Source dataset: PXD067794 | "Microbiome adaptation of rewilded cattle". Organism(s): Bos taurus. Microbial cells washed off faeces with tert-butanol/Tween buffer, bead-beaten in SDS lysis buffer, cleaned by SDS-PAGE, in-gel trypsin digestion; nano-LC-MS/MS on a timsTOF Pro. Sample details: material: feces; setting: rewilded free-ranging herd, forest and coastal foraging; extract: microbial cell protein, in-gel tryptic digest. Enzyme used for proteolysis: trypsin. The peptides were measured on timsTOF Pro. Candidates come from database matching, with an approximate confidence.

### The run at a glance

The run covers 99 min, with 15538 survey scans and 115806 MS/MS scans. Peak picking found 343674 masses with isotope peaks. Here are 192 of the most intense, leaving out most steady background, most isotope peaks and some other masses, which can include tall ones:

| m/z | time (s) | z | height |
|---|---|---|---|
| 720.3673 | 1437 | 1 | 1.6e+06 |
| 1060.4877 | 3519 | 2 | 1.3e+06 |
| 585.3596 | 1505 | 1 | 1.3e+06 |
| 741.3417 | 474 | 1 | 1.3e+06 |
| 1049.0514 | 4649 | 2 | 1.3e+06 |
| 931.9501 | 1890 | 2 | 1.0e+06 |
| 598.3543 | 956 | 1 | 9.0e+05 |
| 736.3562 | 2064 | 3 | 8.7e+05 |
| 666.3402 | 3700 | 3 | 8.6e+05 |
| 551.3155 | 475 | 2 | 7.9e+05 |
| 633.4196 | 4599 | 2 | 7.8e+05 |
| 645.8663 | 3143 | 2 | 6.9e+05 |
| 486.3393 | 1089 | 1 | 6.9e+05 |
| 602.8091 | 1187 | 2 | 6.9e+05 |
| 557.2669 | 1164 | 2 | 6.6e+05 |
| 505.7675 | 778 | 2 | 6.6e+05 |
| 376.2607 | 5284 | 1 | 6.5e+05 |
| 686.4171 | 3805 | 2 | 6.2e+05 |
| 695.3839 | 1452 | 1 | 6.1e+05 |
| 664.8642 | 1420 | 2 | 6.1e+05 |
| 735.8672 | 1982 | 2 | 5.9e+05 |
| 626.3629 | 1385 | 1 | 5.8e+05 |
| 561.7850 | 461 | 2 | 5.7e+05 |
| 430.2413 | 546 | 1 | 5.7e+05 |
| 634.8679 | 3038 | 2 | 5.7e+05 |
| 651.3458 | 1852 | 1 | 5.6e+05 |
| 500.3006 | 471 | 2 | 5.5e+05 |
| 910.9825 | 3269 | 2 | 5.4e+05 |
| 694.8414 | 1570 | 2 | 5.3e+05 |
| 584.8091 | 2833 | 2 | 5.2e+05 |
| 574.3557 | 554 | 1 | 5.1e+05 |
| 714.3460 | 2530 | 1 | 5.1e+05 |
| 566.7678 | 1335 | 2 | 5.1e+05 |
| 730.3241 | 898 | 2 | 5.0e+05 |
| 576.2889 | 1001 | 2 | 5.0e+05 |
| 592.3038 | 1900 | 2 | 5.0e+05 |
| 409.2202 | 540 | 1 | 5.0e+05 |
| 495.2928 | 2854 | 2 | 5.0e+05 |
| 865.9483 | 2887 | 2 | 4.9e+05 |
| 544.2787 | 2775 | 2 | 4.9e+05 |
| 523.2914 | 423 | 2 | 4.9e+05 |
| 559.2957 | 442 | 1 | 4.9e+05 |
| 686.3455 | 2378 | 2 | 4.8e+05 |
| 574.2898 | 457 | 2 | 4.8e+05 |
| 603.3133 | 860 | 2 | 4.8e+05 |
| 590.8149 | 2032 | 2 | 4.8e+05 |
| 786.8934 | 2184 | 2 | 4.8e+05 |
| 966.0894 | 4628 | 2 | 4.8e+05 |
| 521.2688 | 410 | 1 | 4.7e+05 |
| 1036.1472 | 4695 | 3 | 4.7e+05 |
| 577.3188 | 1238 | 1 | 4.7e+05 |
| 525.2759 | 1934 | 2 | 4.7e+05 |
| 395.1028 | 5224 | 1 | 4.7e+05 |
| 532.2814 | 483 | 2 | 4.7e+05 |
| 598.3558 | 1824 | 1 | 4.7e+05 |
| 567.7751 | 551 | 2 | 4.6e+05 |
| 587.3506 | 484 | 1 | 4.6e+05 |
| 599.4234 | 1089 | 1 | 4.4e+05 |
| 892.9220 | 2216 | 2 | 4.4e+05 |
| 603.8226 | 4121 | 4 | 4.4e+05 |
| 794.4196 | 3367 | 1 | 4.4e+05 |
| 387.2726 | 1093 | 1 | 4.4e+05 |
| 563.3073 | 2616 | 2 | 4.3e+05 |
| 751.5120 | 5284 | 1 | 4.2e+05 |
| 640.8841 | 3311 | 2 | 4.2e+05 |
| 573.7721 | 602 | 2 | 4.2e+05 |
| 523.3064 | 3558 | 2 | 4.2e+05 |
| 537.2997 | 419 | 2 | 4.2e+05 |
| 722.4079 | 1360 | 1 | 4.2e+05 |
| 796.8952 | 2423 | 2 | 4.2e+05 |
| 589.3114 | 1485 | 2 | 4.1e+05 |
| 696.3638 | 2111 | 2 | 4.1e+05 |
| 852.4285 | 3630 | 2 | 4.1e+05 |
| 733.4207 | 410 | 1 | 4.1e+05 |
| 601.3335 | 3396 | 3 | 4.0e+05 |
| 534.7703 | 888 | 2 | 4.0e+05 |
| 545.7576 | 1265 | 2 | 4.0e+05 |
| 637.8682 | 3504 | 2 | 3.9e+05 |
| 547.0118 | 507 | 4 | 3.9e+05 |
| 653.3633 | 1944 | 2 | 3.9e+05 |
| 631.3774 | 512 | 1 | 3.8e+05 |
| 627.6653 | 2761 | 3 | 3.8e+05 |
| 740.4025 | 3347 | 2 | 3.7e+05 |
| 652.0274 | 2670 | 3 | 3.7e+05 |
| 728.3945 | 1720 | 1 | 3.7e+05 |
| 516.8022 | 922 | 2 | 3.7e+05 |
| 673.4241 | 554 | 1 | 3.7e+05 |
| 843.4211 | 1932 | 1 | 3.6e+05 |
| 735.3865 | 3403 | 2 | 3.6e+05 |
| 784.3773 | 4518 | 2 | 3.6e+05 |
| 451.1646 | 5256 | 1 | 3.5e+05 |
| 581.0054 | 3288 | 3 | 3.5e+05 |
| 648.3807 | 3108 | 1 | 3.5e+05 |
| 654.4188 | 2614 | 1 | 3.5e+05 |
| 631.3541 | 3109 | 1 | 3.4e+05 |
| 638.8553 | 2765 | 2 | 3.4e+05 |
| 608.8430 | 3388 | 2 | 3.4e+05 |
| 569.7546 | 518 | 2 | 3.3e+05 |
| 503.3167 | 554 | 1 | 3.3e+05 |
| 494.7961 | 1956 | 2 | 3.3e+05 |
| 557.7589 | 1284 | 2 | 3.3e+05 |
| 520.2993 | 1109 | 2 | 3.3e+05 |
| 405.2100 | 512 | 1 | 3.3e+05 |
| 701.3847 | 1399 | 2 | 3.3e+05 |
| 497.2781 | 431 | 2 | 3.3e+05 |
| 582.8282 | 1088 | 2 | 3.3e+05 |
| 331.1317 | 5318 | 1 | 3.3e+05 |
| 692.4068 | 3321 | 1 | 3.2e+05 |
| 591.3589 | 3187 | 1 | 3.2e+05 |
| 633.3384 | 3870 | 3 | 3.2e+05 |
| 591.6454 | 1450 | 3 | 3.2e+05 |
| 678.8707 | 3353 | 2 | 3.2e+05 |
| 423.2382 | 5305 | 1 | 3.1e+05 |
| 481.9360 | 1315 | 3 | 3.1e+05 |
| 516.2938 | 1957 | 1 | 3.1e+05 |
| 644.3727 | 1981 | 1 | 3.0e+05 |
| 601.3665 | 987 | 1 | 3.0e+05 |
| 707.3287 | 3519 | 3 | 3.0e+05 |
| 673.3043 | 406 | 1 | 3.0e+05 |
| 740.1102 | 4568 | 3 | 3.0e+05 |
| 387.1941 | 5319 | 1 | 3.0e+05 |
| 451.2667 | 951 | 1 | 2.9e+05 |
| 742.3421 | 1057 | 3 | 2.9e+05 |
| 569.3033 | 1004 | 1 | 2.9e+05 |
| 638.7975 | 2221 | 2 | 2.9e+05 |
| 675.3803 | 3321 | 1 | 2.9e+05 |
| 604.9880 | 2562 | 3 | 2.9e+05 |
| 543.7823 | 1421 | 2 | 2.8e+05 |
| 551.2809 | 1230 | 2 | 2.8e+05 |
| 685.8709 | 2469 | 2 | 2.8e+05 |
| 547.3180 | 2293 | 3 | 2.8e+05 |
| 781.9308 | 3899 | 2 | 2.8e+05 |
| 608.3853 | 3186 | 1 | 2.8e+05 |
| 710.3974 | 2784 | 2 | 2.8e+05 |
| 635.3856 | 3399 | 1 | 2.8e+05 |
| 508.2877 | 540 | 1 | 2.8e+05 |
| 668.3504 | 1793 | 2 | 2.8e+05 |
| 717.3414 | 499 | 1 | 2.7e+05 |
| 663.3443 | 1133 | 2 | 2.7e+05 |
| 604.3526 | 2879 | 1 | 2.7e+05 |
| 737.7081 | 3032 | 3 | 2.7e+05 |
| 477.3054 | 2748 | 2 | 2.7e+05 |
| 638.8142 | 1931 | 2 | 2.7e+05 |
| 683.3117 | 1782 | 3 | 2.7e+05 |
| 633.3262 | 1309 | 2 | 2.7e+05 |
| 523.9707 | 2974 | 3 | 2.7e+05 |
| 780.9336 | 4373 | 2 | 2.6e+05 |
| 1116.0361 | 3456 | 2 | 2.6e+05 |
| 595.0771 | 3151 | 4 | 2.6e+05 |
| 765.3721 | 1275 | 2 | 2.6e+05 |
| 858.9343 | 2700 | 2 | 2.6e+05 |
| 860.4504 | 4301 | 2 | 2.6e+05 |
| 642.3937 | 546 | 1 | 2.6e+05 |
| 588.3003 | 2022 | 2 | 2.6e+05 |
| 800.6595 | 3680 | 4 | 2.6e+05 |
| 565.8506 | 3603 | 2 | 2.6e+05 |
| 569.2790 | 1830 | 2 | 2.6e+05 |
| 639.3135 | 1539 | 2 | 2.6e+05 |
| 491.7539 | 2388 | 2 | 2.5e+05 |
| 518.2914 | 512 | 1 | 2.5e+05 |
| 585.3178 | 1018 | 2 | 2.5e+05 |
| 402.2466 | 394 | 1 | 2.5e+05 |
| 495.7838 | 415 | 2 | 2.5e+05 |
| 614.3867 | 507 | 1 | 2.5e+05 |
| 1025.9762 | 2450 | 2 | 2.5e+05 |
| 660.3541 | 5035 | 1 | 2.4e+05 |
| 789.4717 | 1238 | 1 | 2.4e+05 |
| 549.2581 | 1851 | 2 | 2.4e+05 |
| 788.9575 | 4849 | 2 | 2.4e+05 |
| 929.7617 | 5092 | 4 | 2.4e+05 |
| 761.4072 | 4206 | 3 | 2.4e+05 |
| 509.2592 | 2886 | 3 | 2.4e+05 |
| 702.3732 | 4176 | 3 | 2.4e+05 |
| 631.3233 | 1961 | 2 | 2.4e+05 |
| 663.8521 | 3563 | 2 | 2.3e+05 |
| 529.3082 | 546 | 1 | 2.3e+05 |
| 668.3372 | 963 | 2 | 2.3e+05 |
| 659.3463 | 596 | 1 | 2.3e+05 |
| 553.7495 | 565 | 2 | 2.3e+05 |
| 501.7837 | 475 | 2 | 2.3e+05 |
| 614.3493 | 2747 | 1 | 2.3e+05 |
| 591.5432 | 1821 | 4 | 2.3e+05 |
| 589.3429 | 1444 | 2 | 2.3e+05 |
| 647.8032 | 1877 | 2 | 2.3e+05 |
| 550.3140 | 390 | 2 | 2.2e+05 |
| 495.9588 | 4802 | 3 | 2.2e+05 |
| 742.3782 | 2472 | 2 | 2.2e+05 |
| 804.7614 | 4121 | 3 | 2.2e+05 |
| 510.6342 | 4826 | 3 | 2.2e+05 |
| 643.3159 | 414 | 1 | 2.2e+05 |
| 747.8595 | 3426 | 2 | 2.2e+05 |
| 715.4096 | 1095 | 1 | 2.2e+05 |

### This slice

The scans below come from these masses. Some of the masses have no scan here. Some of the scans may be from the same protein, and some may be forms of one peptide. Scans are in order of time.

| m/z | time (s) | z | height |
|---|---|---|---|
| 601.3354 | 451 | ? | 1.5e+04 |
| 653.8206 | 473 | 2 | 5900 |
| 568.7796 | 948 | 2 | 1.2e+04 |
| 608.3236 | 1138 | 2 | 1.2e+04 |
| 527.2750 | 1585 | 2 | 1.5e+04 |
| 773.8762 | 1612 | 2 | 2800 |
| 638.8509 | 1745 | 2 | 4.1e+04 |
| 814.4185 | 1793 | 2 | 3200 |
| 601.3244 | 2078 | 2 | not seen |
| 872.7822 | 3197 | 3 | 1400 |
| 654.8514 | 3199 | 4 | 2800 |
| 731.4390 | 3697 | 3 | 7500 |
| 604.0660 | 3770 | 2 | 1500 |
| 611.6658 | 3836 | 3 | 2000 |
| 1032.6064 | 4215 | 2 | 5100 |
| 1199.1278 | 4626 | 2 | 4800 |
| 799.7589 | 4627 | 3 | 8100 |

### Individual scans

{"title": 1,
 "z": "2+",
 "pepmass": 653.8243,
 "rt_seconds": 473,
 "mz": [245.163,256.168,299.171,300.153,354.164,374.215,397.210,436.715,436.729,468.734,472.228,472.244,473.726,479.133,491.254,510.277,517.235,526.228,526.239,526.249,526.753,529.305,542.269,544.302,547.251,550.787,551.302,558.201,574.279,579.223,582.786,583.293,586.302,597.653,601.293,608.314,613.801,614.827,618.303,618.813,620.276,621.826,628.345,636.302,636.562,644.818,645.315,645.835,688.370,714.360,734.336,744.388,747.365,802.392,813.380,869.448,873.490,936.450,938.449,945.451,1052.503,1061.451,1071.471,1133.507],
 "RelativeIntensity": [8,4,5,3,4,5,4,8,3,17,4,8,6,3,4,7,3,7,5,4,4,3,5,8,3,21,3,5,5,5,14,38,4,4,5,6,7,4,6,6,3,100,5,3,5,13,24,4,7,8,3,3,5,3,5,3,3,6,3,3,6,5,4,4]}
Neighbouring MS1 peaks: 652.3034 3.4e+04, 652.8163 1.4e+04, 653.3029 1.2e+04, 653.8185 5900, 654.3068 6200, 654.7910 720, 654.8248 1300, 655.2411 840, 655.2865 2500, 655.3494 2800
Leading candidate: AALDTM(ox)DKAAQR [99%]
Fragment ions:
374.215  y3
688.370  y6
936.450  y8
468.734  y8^2+
526.249  y9^2+
582.786  y10^2+
618.303  y11^2+
256.168  b3
472.244  b5
517.235  y9-18^2+
550.787  y10-64^2+
574.279  y10-17^2+
621.826  precursor-64^2+
644.818  precursor-18^2+
645.315  precursor-17^2+
526.753  y9^2+ iso1

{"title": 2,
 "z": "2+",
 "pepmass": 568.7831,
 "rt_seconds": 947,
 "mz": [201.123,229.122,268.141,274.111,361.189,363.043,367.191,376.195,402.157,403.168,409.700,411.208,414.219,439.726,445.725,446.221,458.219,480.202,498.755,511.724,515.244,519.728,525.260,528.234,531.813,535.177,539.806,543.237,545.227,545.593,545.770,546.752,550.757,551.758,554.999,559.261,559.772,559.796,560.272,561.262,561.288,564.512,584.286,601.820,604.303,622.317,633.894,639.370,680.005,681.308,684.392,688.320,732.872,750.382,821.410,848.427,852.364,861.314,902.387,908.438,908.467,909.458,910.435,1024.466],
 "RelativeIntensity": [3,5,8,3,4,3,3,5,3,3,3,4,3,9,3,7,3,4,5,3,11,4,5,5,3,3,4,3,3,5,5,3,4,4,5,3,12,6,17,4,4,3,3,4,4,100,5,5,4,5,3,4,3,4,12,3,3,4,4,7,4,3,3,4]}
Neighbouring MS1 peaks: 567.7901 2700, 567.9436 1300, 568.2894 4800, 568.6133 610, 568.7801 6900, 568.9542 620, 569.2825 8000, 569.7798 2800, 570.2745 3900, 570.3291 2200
Leading candidate: LDSAQPSGSFK [99%]
Fragment ions:
525.260  y5
622.317  y6
750.382  y7
821.410  y8
411.208  y8^2+
908.438  y9
229.122  b2
515.244  b5
604.303  y6-18
445.725  y9-18^2+
446.221  y9-17^2+
681.308  b7-18
201.123  a2
559.772  precursor-18^2+
560.272  precursor-17^2+
402.157  internal DSAQ

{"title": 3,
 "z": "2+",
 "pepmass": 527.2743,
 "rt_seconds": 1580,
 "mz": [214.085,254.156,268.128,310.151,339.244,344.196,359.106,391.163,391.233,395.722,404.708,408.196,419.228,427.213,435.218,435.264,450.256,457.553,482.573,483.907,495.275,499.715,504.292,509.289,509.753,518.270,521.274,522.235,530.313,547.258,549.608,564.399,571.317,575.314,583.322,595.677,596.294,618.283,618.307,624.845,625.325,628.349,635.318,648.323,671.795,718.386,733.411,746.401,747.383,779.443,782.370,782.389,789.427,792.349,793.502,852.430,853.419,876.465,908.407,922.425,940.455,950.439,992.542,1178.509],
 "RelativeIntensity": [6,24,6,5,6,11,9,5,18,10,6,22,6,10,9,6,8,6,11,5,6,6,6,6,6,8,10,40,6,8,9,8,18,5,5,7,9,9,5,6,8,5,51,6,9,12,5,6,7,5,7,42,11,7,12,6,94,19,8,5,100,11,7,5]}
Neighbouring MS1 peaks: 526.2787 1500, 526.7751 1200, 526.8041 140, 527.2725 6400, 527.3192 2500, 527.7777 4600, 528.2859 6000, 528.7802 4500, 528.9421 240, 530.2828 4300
Leading candidate: LSAFLNNM(ox)K [99%]
Fragment ions:
408.196  y3
522.235  y4
635.318  y5
782.389  y6
853.419  y7
427.213  y7^2+
940.455  y8
419.228  b4
344.196  y3-64
391.163  y3-17
571.317  y5-64
618.283  y5-17
718.386  y6-64
789.427  y7-64
628.349  b6-18
391.233  a4
495.275  precursor-64^2+
518.270  precursor-18^2+

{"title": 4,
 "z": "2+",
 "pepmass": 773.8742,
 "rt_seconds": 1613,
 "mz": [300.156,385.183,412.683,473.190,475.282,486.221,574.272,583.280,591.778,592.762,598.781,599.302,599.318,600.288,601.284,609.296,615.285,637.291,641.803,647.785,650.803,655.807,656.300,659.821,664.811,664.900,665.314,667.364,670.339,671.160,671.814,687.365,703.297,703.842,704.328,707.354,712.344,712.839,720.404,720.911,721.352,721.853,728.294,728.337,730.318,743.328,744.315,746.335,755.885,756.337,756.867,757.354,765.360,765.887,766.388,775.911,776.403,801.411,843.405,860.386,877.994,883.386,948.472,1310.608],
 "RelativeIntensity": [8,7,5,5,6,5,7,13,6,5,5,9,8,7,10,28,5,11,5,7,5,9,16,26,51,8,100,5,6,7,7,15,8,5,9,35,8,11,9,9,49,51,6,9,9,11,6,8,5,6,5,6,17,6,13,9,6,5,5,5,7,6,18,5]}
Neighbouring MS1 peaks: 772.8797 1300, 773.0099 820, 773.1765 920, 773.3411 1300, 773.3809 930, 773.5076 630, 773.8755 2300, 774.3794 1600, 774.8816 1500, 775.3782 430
Leading candidate: EVEQLM(ox)NPDKQLS [99%]
Fragment ions:
475.282  y4
687.365  y6
801.411  y7
659.821  y11^2+
486.221  b4
599.302  b5
746.335  b6
860.386  b7
664.811  b11^2+
721.352  b12^2+
670.339  y6-17
650.803  y11-18^2+
728.337  b6-18
591.778  b10-18^2+
1310.608  b11-18
655.807  b11-18^2+
656.300  b11-17^2+
712.344  b12-18^2+
712.839  b12-17^2+
765.360  precursor-17^2+
721.853  b12^2+ iso1

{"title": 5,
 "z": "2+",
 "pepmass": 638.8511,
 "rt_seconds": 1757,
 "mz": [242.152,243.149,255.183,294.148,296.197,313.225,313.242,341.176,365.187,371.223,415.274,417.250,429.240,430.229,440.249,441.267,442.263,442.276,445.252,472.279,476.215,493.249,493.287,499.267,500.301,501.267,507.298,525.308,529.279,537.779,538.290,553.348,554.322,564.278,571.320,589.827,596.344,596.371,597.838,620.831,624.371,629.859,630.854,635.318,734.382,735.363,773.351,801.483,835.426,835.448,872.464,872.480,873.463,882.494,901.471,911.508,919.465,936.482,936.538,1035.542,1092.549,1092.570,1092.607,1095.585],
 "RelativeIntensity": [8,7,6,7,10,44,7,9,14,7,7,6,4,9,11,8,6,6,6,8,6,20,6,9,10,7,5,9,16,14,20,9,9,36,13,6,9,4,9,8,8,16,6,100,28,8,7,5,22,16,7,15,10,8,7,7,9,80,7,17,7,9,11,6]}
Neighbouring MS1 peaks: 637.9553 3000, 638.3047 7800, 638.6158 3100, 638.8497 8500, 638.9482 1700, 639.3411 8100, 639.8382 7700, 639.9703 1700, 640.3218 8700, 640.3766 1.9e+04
Leading candidate: ALGVTTVAAQAM(ox)K [99%]
Fragment ions:
294.148  y2
365.187  y3
493.249  y4
564.278  y5
635.318  y6
734.382  y7
835.426  y8
936.482  y9
1035.542  y10
1092.570  y11
242.152  b3
442.263  b5
476.215  y4-17
571.320  y6-64
872.480  y9-64
919.465  y9-17
537.779  y11-18^2+
525.308  b6-18
624.371  b7-18

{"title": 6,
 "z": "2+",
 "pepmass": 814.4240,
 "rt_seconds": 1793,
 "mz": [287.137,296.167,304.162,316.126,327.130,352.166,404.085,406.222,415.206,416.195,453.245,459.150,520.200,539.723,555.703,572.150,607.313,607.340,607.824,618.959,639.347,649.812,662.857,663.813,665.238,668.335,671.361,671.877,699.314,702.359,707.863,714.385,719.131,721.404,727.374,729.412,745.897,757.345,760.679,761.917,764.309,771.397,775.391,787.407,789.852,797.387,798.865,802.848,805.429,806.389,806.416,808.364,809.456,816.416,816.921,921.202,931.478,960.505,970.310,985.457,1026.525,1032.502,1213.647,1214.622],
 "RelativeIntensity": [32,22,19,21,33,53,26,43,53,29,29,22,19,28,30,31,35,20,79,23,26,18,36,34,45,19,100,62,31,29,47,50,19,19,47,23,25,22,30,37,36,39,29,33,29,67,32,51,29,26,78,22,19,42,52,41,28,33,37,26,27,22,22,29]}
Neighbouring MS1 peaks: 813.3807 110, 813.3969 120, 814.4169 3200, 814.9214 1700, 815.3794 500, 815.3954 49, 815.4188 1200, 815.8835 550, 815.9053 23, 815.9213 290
Leading candidate: ASGAQPGVSTVQEQLR [60%]
Fragment ions:
960.505  y8
1213.647  y11
607.340  y11^2+
671.361  y12^2+
287.137  b4
668.335  b8
662.857  y12-17^2+
805.429  precursor-18^2+

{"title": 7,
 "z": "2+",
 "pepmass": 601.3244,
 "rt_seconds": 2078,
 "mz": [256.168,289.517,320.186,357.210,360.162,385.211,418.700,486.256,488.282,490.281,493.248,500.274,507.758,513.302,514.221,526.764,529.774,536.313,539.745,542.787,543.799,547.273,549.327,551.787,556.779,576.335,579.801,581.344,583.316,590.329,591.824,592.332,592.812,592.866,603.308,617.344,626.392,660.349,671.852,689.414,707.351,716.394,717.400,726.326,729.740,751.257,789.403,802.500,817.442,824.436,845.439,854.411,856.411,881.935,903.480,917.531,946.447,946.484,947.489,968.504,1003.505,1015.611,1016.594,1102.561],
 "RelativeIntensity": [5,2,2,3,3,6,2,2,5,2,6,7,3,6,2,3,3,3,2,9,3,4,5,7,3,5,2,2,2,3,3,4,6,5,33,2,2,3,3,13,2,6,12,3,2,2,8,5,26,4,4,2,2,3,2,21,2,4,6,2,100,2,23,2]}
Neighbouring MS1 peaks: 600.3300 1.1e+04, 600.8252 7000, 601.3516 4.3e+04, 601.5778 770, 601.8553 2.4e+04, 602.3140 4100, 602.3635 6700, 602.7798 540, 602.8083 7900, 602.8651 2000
Leading candidate: VVGETLDEAIR [99%]
Fragment ions:
488.282  y4
603.308  y5
716.394  y6
817.442  y7
946.484  y8
1003.505  y9
551.787  y10^2+
256.168  b3
385.211  b4
486.256  b5
493.248  y9-18^2+
542.787  y10-18^2+
357.210  a4
592.812  precursor-17^2+

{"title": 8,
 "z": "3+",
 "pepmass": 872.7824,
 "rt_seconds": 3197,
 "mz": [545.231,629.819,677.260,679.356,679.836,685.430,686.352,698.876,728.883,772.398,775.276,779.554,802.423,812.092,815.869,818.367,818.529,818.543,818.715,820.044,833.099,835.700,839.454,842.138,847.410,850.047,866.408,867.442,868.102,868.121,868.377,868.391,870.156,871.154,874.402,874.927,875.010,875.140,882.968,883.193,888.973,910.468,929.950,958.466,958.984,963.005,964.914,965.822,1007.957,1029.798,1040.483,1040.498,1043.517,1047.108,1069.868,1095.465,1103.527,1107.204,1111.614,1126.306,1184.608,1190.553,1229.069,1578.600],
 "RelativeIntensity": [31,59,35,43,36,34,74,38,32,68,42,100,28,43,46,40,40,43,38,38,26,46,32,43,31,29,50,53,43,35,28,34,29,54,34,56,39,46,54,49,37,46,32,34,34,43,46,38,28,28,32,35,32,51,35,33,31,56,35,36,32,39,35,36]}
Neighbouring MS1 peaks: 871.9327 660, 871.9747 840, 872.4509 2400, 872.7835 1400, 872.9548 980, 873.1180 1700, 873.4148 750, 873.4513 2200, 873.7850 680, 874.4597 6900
Leading candidate: VYREHPIFSEVVSDQEAVAALEK [90%]
Fragment ions:
629.819  b10^2+
679.356  b11^2+
728.883  b12^2+
772.398  b13^2+
958.466  b16^2+
1043.517  b18^2+

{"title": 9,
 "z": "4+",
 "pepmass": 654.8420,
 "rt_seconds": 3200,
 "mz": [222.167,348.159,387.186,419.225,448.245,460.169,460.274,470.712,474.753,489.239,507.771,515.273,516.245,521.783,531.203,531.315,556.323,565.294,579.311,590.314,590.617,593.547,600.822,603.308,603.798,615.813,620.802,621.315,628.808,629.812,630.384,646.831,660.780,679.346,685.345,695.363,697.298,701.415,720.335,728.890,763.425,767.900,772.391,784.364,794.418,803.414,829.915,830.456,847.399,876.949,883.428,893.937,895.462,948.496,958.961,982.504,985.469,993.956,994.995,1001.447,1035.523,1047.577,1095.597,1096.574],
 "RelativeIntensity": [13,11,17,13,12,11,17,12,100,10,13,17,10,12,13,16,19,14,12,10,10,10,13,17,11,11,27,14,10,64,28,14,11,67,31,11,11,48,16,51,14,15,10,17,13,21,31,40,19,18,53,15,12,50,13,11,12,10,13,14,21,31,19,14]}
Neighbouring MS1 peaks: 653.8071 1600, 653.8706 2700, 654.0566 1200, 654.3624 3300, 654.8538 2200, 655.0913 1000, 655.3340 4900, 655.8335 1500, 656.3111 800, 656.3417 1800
The same neutral mass as scan 8, at another charge and at about the same time. Recurring here: scan 8's b10^2+, b11^2+, b12^2+ and b13^2+.
Leading candidate: VYREHPIFSEVVSDQEAVAALEK [99%]
Fragment ions:
460.274  y4
531.315  y5
630.384  y6
701.415  y7
830.456  y8
685.345  b5
895.462  b7
448.245  b7^2+
521.783  b8^2+
565.294  b9^2+
629.812  b10^2+
679.346  b11^2+
728.890  b12^2+
772.391  b13^2+
515.273  b13^3+
829.915  b14^2+
893.937  b15^2+
621.315  y12-18^2+
620.802  b10-18^2+
985.469  b17-17^2+
460.169  internal SDQE

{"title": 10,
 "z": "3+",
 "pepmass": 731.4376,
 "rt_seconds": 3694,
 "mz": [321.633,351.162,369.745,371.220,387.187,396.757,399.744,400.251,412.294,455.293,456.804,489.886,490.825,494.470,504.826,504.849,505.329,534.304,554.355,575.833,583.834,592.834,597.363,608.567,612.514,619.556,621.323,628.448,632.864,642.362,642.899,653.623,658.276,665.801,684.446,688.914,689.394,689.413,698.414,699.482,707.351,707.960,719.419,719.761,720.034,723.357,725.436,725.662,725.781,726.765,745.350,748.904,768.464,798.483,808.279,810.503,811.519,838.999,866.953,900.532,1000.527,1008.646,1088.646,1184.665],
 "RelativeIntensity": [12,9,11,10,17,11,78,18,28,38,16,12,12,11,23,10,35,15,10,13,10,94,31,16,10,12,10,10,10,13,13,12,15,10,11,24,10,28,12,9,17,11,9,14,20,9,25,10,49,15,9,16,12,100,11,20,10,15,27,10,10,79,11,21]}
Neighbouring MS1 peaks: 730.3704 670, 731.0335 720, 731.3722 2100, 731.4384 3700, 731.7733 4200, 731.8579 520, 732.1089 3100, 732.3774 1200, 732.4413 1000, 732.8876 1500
Leading candidate: KLGIPSTIVVPSTTPALTIQR [90%]
Fragment ions:
798.483  y7
399.744  y7^2+
1184.665  y11
592.834  y11^2+
642.362  y12^2+
412.294  b4
810.503  b8
455.293  b9^2+
1008.646  b10
504.826  b10^2+
583.834  y11-18^2+
396.757  b8-18^2+
688.914  b14-18^2+
689.394  b14-17^2+
725.436  precursor-18^3+
387.187  internal PSTT
597.363  internal PSTIVV
689.413  b14-18^2+ iso1

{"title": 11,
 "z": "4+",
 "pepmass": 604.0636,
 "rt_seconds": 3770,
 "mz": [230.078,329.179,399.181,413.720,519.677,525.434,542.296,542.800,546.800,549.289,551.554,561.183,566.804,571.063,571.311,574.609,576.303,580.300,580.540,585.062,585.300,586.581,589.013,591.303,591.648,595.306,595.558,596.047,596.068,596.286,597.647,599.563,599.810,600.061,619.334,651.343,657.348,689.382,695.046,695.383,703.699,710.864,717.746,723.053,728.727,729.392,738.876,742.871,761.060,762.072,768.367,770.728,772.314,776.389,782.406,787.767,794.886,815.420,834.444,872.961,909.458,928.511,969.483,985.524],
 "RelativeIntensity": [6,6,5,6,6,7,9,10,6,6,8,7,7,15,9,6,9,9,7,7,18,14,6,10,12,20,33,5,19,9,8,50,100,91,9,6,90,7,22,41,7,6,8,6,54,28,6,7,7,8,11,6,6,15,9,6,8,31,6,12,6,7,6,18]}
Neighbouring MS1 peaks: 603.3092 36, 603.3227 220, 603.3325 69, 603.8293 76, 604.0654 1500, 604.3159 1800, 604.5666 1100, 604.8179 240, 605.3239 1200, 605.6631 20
Leading candidate: no reliable match

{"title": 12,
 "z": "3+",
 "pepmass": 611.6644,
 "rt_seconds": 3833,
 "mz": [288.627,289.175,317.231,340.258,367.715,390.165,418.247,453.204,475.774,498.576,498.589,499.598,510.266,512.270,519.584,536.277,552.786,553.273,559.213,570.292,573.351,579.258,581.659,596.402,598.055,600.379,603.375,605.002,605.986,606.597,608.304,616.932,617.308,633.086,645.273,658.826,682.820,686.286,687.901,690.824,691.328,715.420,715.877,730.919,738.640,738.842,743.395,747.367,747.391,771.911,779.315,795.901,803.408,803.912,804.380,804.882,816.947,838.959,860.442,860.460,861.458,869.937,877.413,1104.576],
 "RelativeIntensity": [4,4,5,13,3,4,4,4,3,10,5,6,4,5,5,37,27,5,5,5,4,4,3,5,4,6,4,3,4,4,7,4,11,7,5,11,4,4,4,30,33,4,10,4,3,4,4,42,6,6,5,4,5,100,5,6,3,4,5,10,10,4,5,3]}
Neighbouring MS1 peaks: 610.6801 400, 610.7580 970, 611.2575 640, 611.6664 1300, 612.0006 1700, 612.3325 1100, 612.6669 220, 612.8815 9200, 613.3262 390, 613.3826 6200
Leading candidate: LIILM(ox)EPFEEALKDR [99%]
Fragment ions:
418.247  y3
860.442  y7
1104.576  y9
552.786  y9^2+
617.308  y10^2+
690.824  y11^2+
747.367  y12^2+
803.912  y13^2+
536.277  y13^3+
860.460  y14^2+
340.258  b3
600.379  b5
608.304  y10-18^2+
658.826  y11-64^2+
738.842  y12-17^2+
771.911  y13-64^2+
605.986  precursor-17^3+
691.328  y11^2+ iso1

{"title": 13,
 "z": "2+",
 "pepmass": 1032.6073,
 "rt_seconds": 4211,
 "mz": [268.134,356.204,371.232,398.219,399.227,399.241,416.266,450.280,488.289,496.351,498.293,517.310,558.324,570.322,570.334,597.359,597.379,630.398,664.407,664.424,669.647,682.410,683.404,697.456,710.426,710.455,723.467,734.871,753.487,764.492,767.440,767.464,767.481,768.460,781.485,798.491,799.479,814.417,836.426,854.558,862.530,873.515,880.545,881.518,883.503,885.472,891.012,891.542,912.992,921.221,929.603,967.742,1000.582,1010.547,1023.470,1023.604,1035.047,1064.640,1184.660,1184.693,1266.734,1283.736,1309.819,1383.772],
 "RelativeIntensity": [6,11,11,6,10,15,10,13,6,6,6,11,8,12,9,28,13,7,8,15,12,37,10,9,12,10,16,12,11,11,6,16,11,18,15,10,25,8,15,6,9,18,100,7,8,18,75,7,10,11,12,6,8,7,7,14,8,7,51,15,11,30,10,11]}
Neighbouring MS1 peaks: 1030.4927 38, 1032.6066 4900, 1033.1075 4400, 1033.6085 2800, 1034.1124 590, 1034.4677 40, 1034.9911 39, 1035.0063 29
Relative to scan 10, the neutral mass is about 128.09 Da lighter. Shared peaks include that scan's y7 and y11. Moved by the same mass: that scan's b8 to 682.410 (b7 here), b10 to 880.545 (b9 here).
Leading candidate: LGIPSTIVVPSTTPALTIQR [90%]
Fragment ions:
416.266  y3
517.310  y4
630.398  y5
798.491  y7
1000.582  y9
1184.660  y11
1283.736  y12
891.012  y17^2+
682.410  b7
781.485  b8
880.545  b9
1064.640  b11
1266.734  b13
399.241  y3-17
881.518  y8-18
450.280  b5-18
664.407  b7-18
862.530  b9-18
753.487  a8
1023.604  precursor-18^2+
399.227  internal IPST
498.293  internal PSTIV
597.359  internal PSTIVV

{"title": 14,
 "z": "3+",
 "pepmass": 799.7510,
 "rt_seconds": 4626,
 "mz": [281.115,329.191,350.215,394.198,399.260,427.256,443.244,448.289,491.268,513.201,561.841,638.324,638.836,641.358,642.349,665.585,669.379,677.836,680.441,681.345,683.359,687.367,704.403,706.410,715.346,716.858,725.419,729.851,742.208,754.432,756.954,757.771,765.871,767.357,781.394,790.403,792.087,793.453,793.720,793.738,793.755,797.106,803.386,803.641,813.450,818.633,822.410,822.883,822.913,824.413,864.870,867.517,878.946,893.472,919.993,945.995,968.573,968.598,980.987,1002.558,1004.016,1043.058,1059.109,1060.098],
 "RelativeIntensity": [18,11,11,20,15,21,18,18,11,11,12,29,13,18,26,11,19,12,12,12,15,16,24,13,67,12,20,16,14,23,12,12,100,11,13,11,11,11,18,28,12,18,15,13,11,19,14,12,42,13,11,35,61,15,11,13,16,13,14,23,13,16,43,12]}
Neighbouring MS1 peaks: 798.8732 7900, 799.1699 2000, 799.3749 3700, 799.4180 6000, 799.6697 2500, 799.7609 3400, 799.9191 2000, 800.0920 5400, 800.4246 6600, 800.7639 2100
Leading candidate: ALELDVLLTPM(ox)M(ox)GPALDLNGPGK [90%]
Fragment ions:
813.450  y8
491.268  y10^2+
715.346  y14^2+
765.871  y15^2+
822.410  y16^2+
878.946  y17^2+
427.256  b4
641.358  b6
754.432  b7
867.517  b8
968.573  b9
399.260  a4
793.755  precursor-18^3+

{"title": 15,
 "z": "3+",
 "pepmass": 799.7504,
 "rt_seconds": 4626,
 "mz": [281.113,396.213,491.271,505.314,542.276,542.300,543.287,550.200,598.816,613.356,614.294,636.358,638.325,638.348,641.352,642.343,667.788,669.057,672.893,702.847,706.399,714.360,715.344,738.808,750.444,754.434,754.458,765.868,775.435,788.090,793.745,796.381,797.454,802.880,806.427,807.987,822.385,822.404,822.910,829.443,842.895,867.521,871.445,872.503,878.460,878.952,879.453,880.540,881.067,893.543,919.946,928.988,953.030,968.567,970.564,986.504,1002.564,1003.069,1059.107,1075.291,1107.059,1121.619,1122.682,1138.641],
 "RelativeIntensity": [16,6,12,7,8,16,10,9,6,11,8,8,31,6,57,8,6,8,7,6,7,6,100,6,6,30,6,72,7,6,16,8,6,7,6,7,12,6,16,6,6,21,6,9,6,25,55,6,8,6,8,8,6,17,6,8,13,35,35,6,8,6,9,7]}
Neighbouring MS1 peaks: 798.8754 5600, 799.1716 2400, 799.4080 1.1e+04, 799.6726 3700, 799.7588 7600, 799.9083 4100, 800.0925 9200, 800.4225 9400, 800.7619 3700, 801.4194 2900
The same precursor as scan 14 and at about the same time. Recurring here: scan 14's b7, b8, b9, y10^2+, y14^2+, y15^2+, y16^2+ and y17^2+.
Leading candidate: ALELDVLLTPM(ox)M(ox)GPALDLNGPGK [90%]
Fragment ions:
491.271  y10^2+
715.344  y14^2+
765.868  y15^2+
822.404  y16^2+
878.952  y17^2+
1107.059  y21^2+
542.276  b5
641.352  b6
754.434  b7
867.521  b8
968.567  b9
613.356  a6
793.745  precursor-18^3+

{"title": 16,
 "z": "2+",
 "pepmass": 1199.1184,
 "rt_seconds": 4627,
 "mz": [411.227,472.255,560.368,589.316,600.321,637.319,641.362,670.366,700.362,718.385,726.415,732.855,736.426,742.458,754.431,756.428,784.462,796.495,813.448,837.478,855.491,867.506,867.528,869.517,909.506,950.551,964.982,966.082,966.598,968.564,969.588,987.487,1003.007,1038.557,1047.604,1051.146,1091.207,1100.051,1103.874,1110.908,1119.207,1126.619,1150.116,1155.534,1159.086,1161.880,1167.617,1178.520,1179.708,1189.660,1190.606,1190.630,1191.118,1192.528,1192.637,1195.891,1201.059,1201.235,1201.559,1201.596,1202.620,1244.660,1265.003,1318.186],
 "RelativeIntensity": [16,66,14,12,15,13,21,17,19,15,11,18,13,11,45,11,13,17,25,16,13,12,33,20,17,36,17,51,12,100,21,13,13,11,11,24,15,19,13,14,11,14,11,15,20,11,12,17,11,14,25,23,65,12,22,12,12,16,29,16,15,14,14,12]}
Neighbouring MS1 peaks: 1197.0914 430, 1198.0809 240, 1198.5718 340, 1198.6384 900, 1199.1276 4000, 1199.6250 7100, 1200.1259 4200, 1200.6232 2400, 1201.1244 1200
The same neutral mass as scan 15, in a different charge state and at about the same time. The peaks in common include scan 15's b6, b7, b8 and b9.
Leading candidate: ALELDVLLTPM(ox)M(ox)GPALDLNGPGK [90%]
Fragment ions:
472.255  y5
700.362  y7
813.448  y8
1038.557  y11
641.362  b6
754.431  b7
867.528  b8
968.564  b9
736.426  b7-18
950.551  b9-18
1047.604  b10-18
1190.606  precursor-17^2+
1191.118  precursor-17^2+ iso1

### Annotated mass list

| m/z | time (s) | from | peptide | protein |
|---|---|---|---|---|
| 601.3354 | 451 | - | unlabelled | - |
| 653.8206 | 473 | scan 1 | AALDTM(ox)DKAAQR | FAAH |
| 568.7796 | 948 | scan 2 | LDSAQPSGSFK | SDS |
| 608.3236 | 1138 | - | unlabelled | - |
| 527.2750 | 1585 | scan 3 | LSAFLNNM(ox)K | FAAH |
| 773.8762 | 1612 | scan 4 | EVEQLM(ox)NPDKQLS | FAAH |
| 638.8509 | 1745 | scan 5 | ALGVTTVAAQAM(ox)K | SDS |
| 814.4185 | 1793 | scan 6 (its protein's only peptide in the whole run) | ASGAQPGVSTVQEQLR (uncertain) | PLD4, if the peptide is right (rests on one peptide) |
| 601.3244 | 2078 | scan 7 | VVGETLDEAIR | SDS |
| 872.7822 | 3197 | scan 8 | VYREHPIFSEVVSDQEAVAALEK | SDS |
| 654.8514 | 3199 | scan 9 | VYREHPIFSEVVSDQEAVAALEK | SDS |
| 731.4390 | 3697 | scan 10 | KLGIPSTIVVPSTTPALTIQR | SDS |
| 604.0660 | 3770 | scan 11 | unlabelled | - |
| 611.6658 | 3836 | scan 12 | LIILM(ox)EPFEEALKDR | ACSL6 |
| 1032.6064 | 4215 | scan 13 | LGIPSTIVVPSTTPALTIQR | SDS |
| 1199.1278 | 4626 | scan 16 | ALELDVLLTPM(ox)M(ox)GPALDLNGPGK | FAAH |
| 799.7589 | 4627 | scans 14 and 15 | ALELDVLLTPM(ox)M(ox)GPALDLNGPGK | FAAH |

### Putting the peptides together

- Scans 1, 3, 4, 14, 15 and 16: 4 peptides of Fatty-acid amide hydrolase 1 (FAAH, A6H6Y7). These scans cover residues 50-61, 429-437, 464-486 and 567-579 of its 579 residues.
- Scans 2, 5, 7, 8, 9, 10 and 13: 6 peptides of L-serine dehydratase/L-threonine deaminase (SDS, Q0VCW4). These scans cover residues 31-41, 78-98, 108-118 and 222-257 of its 327 residues.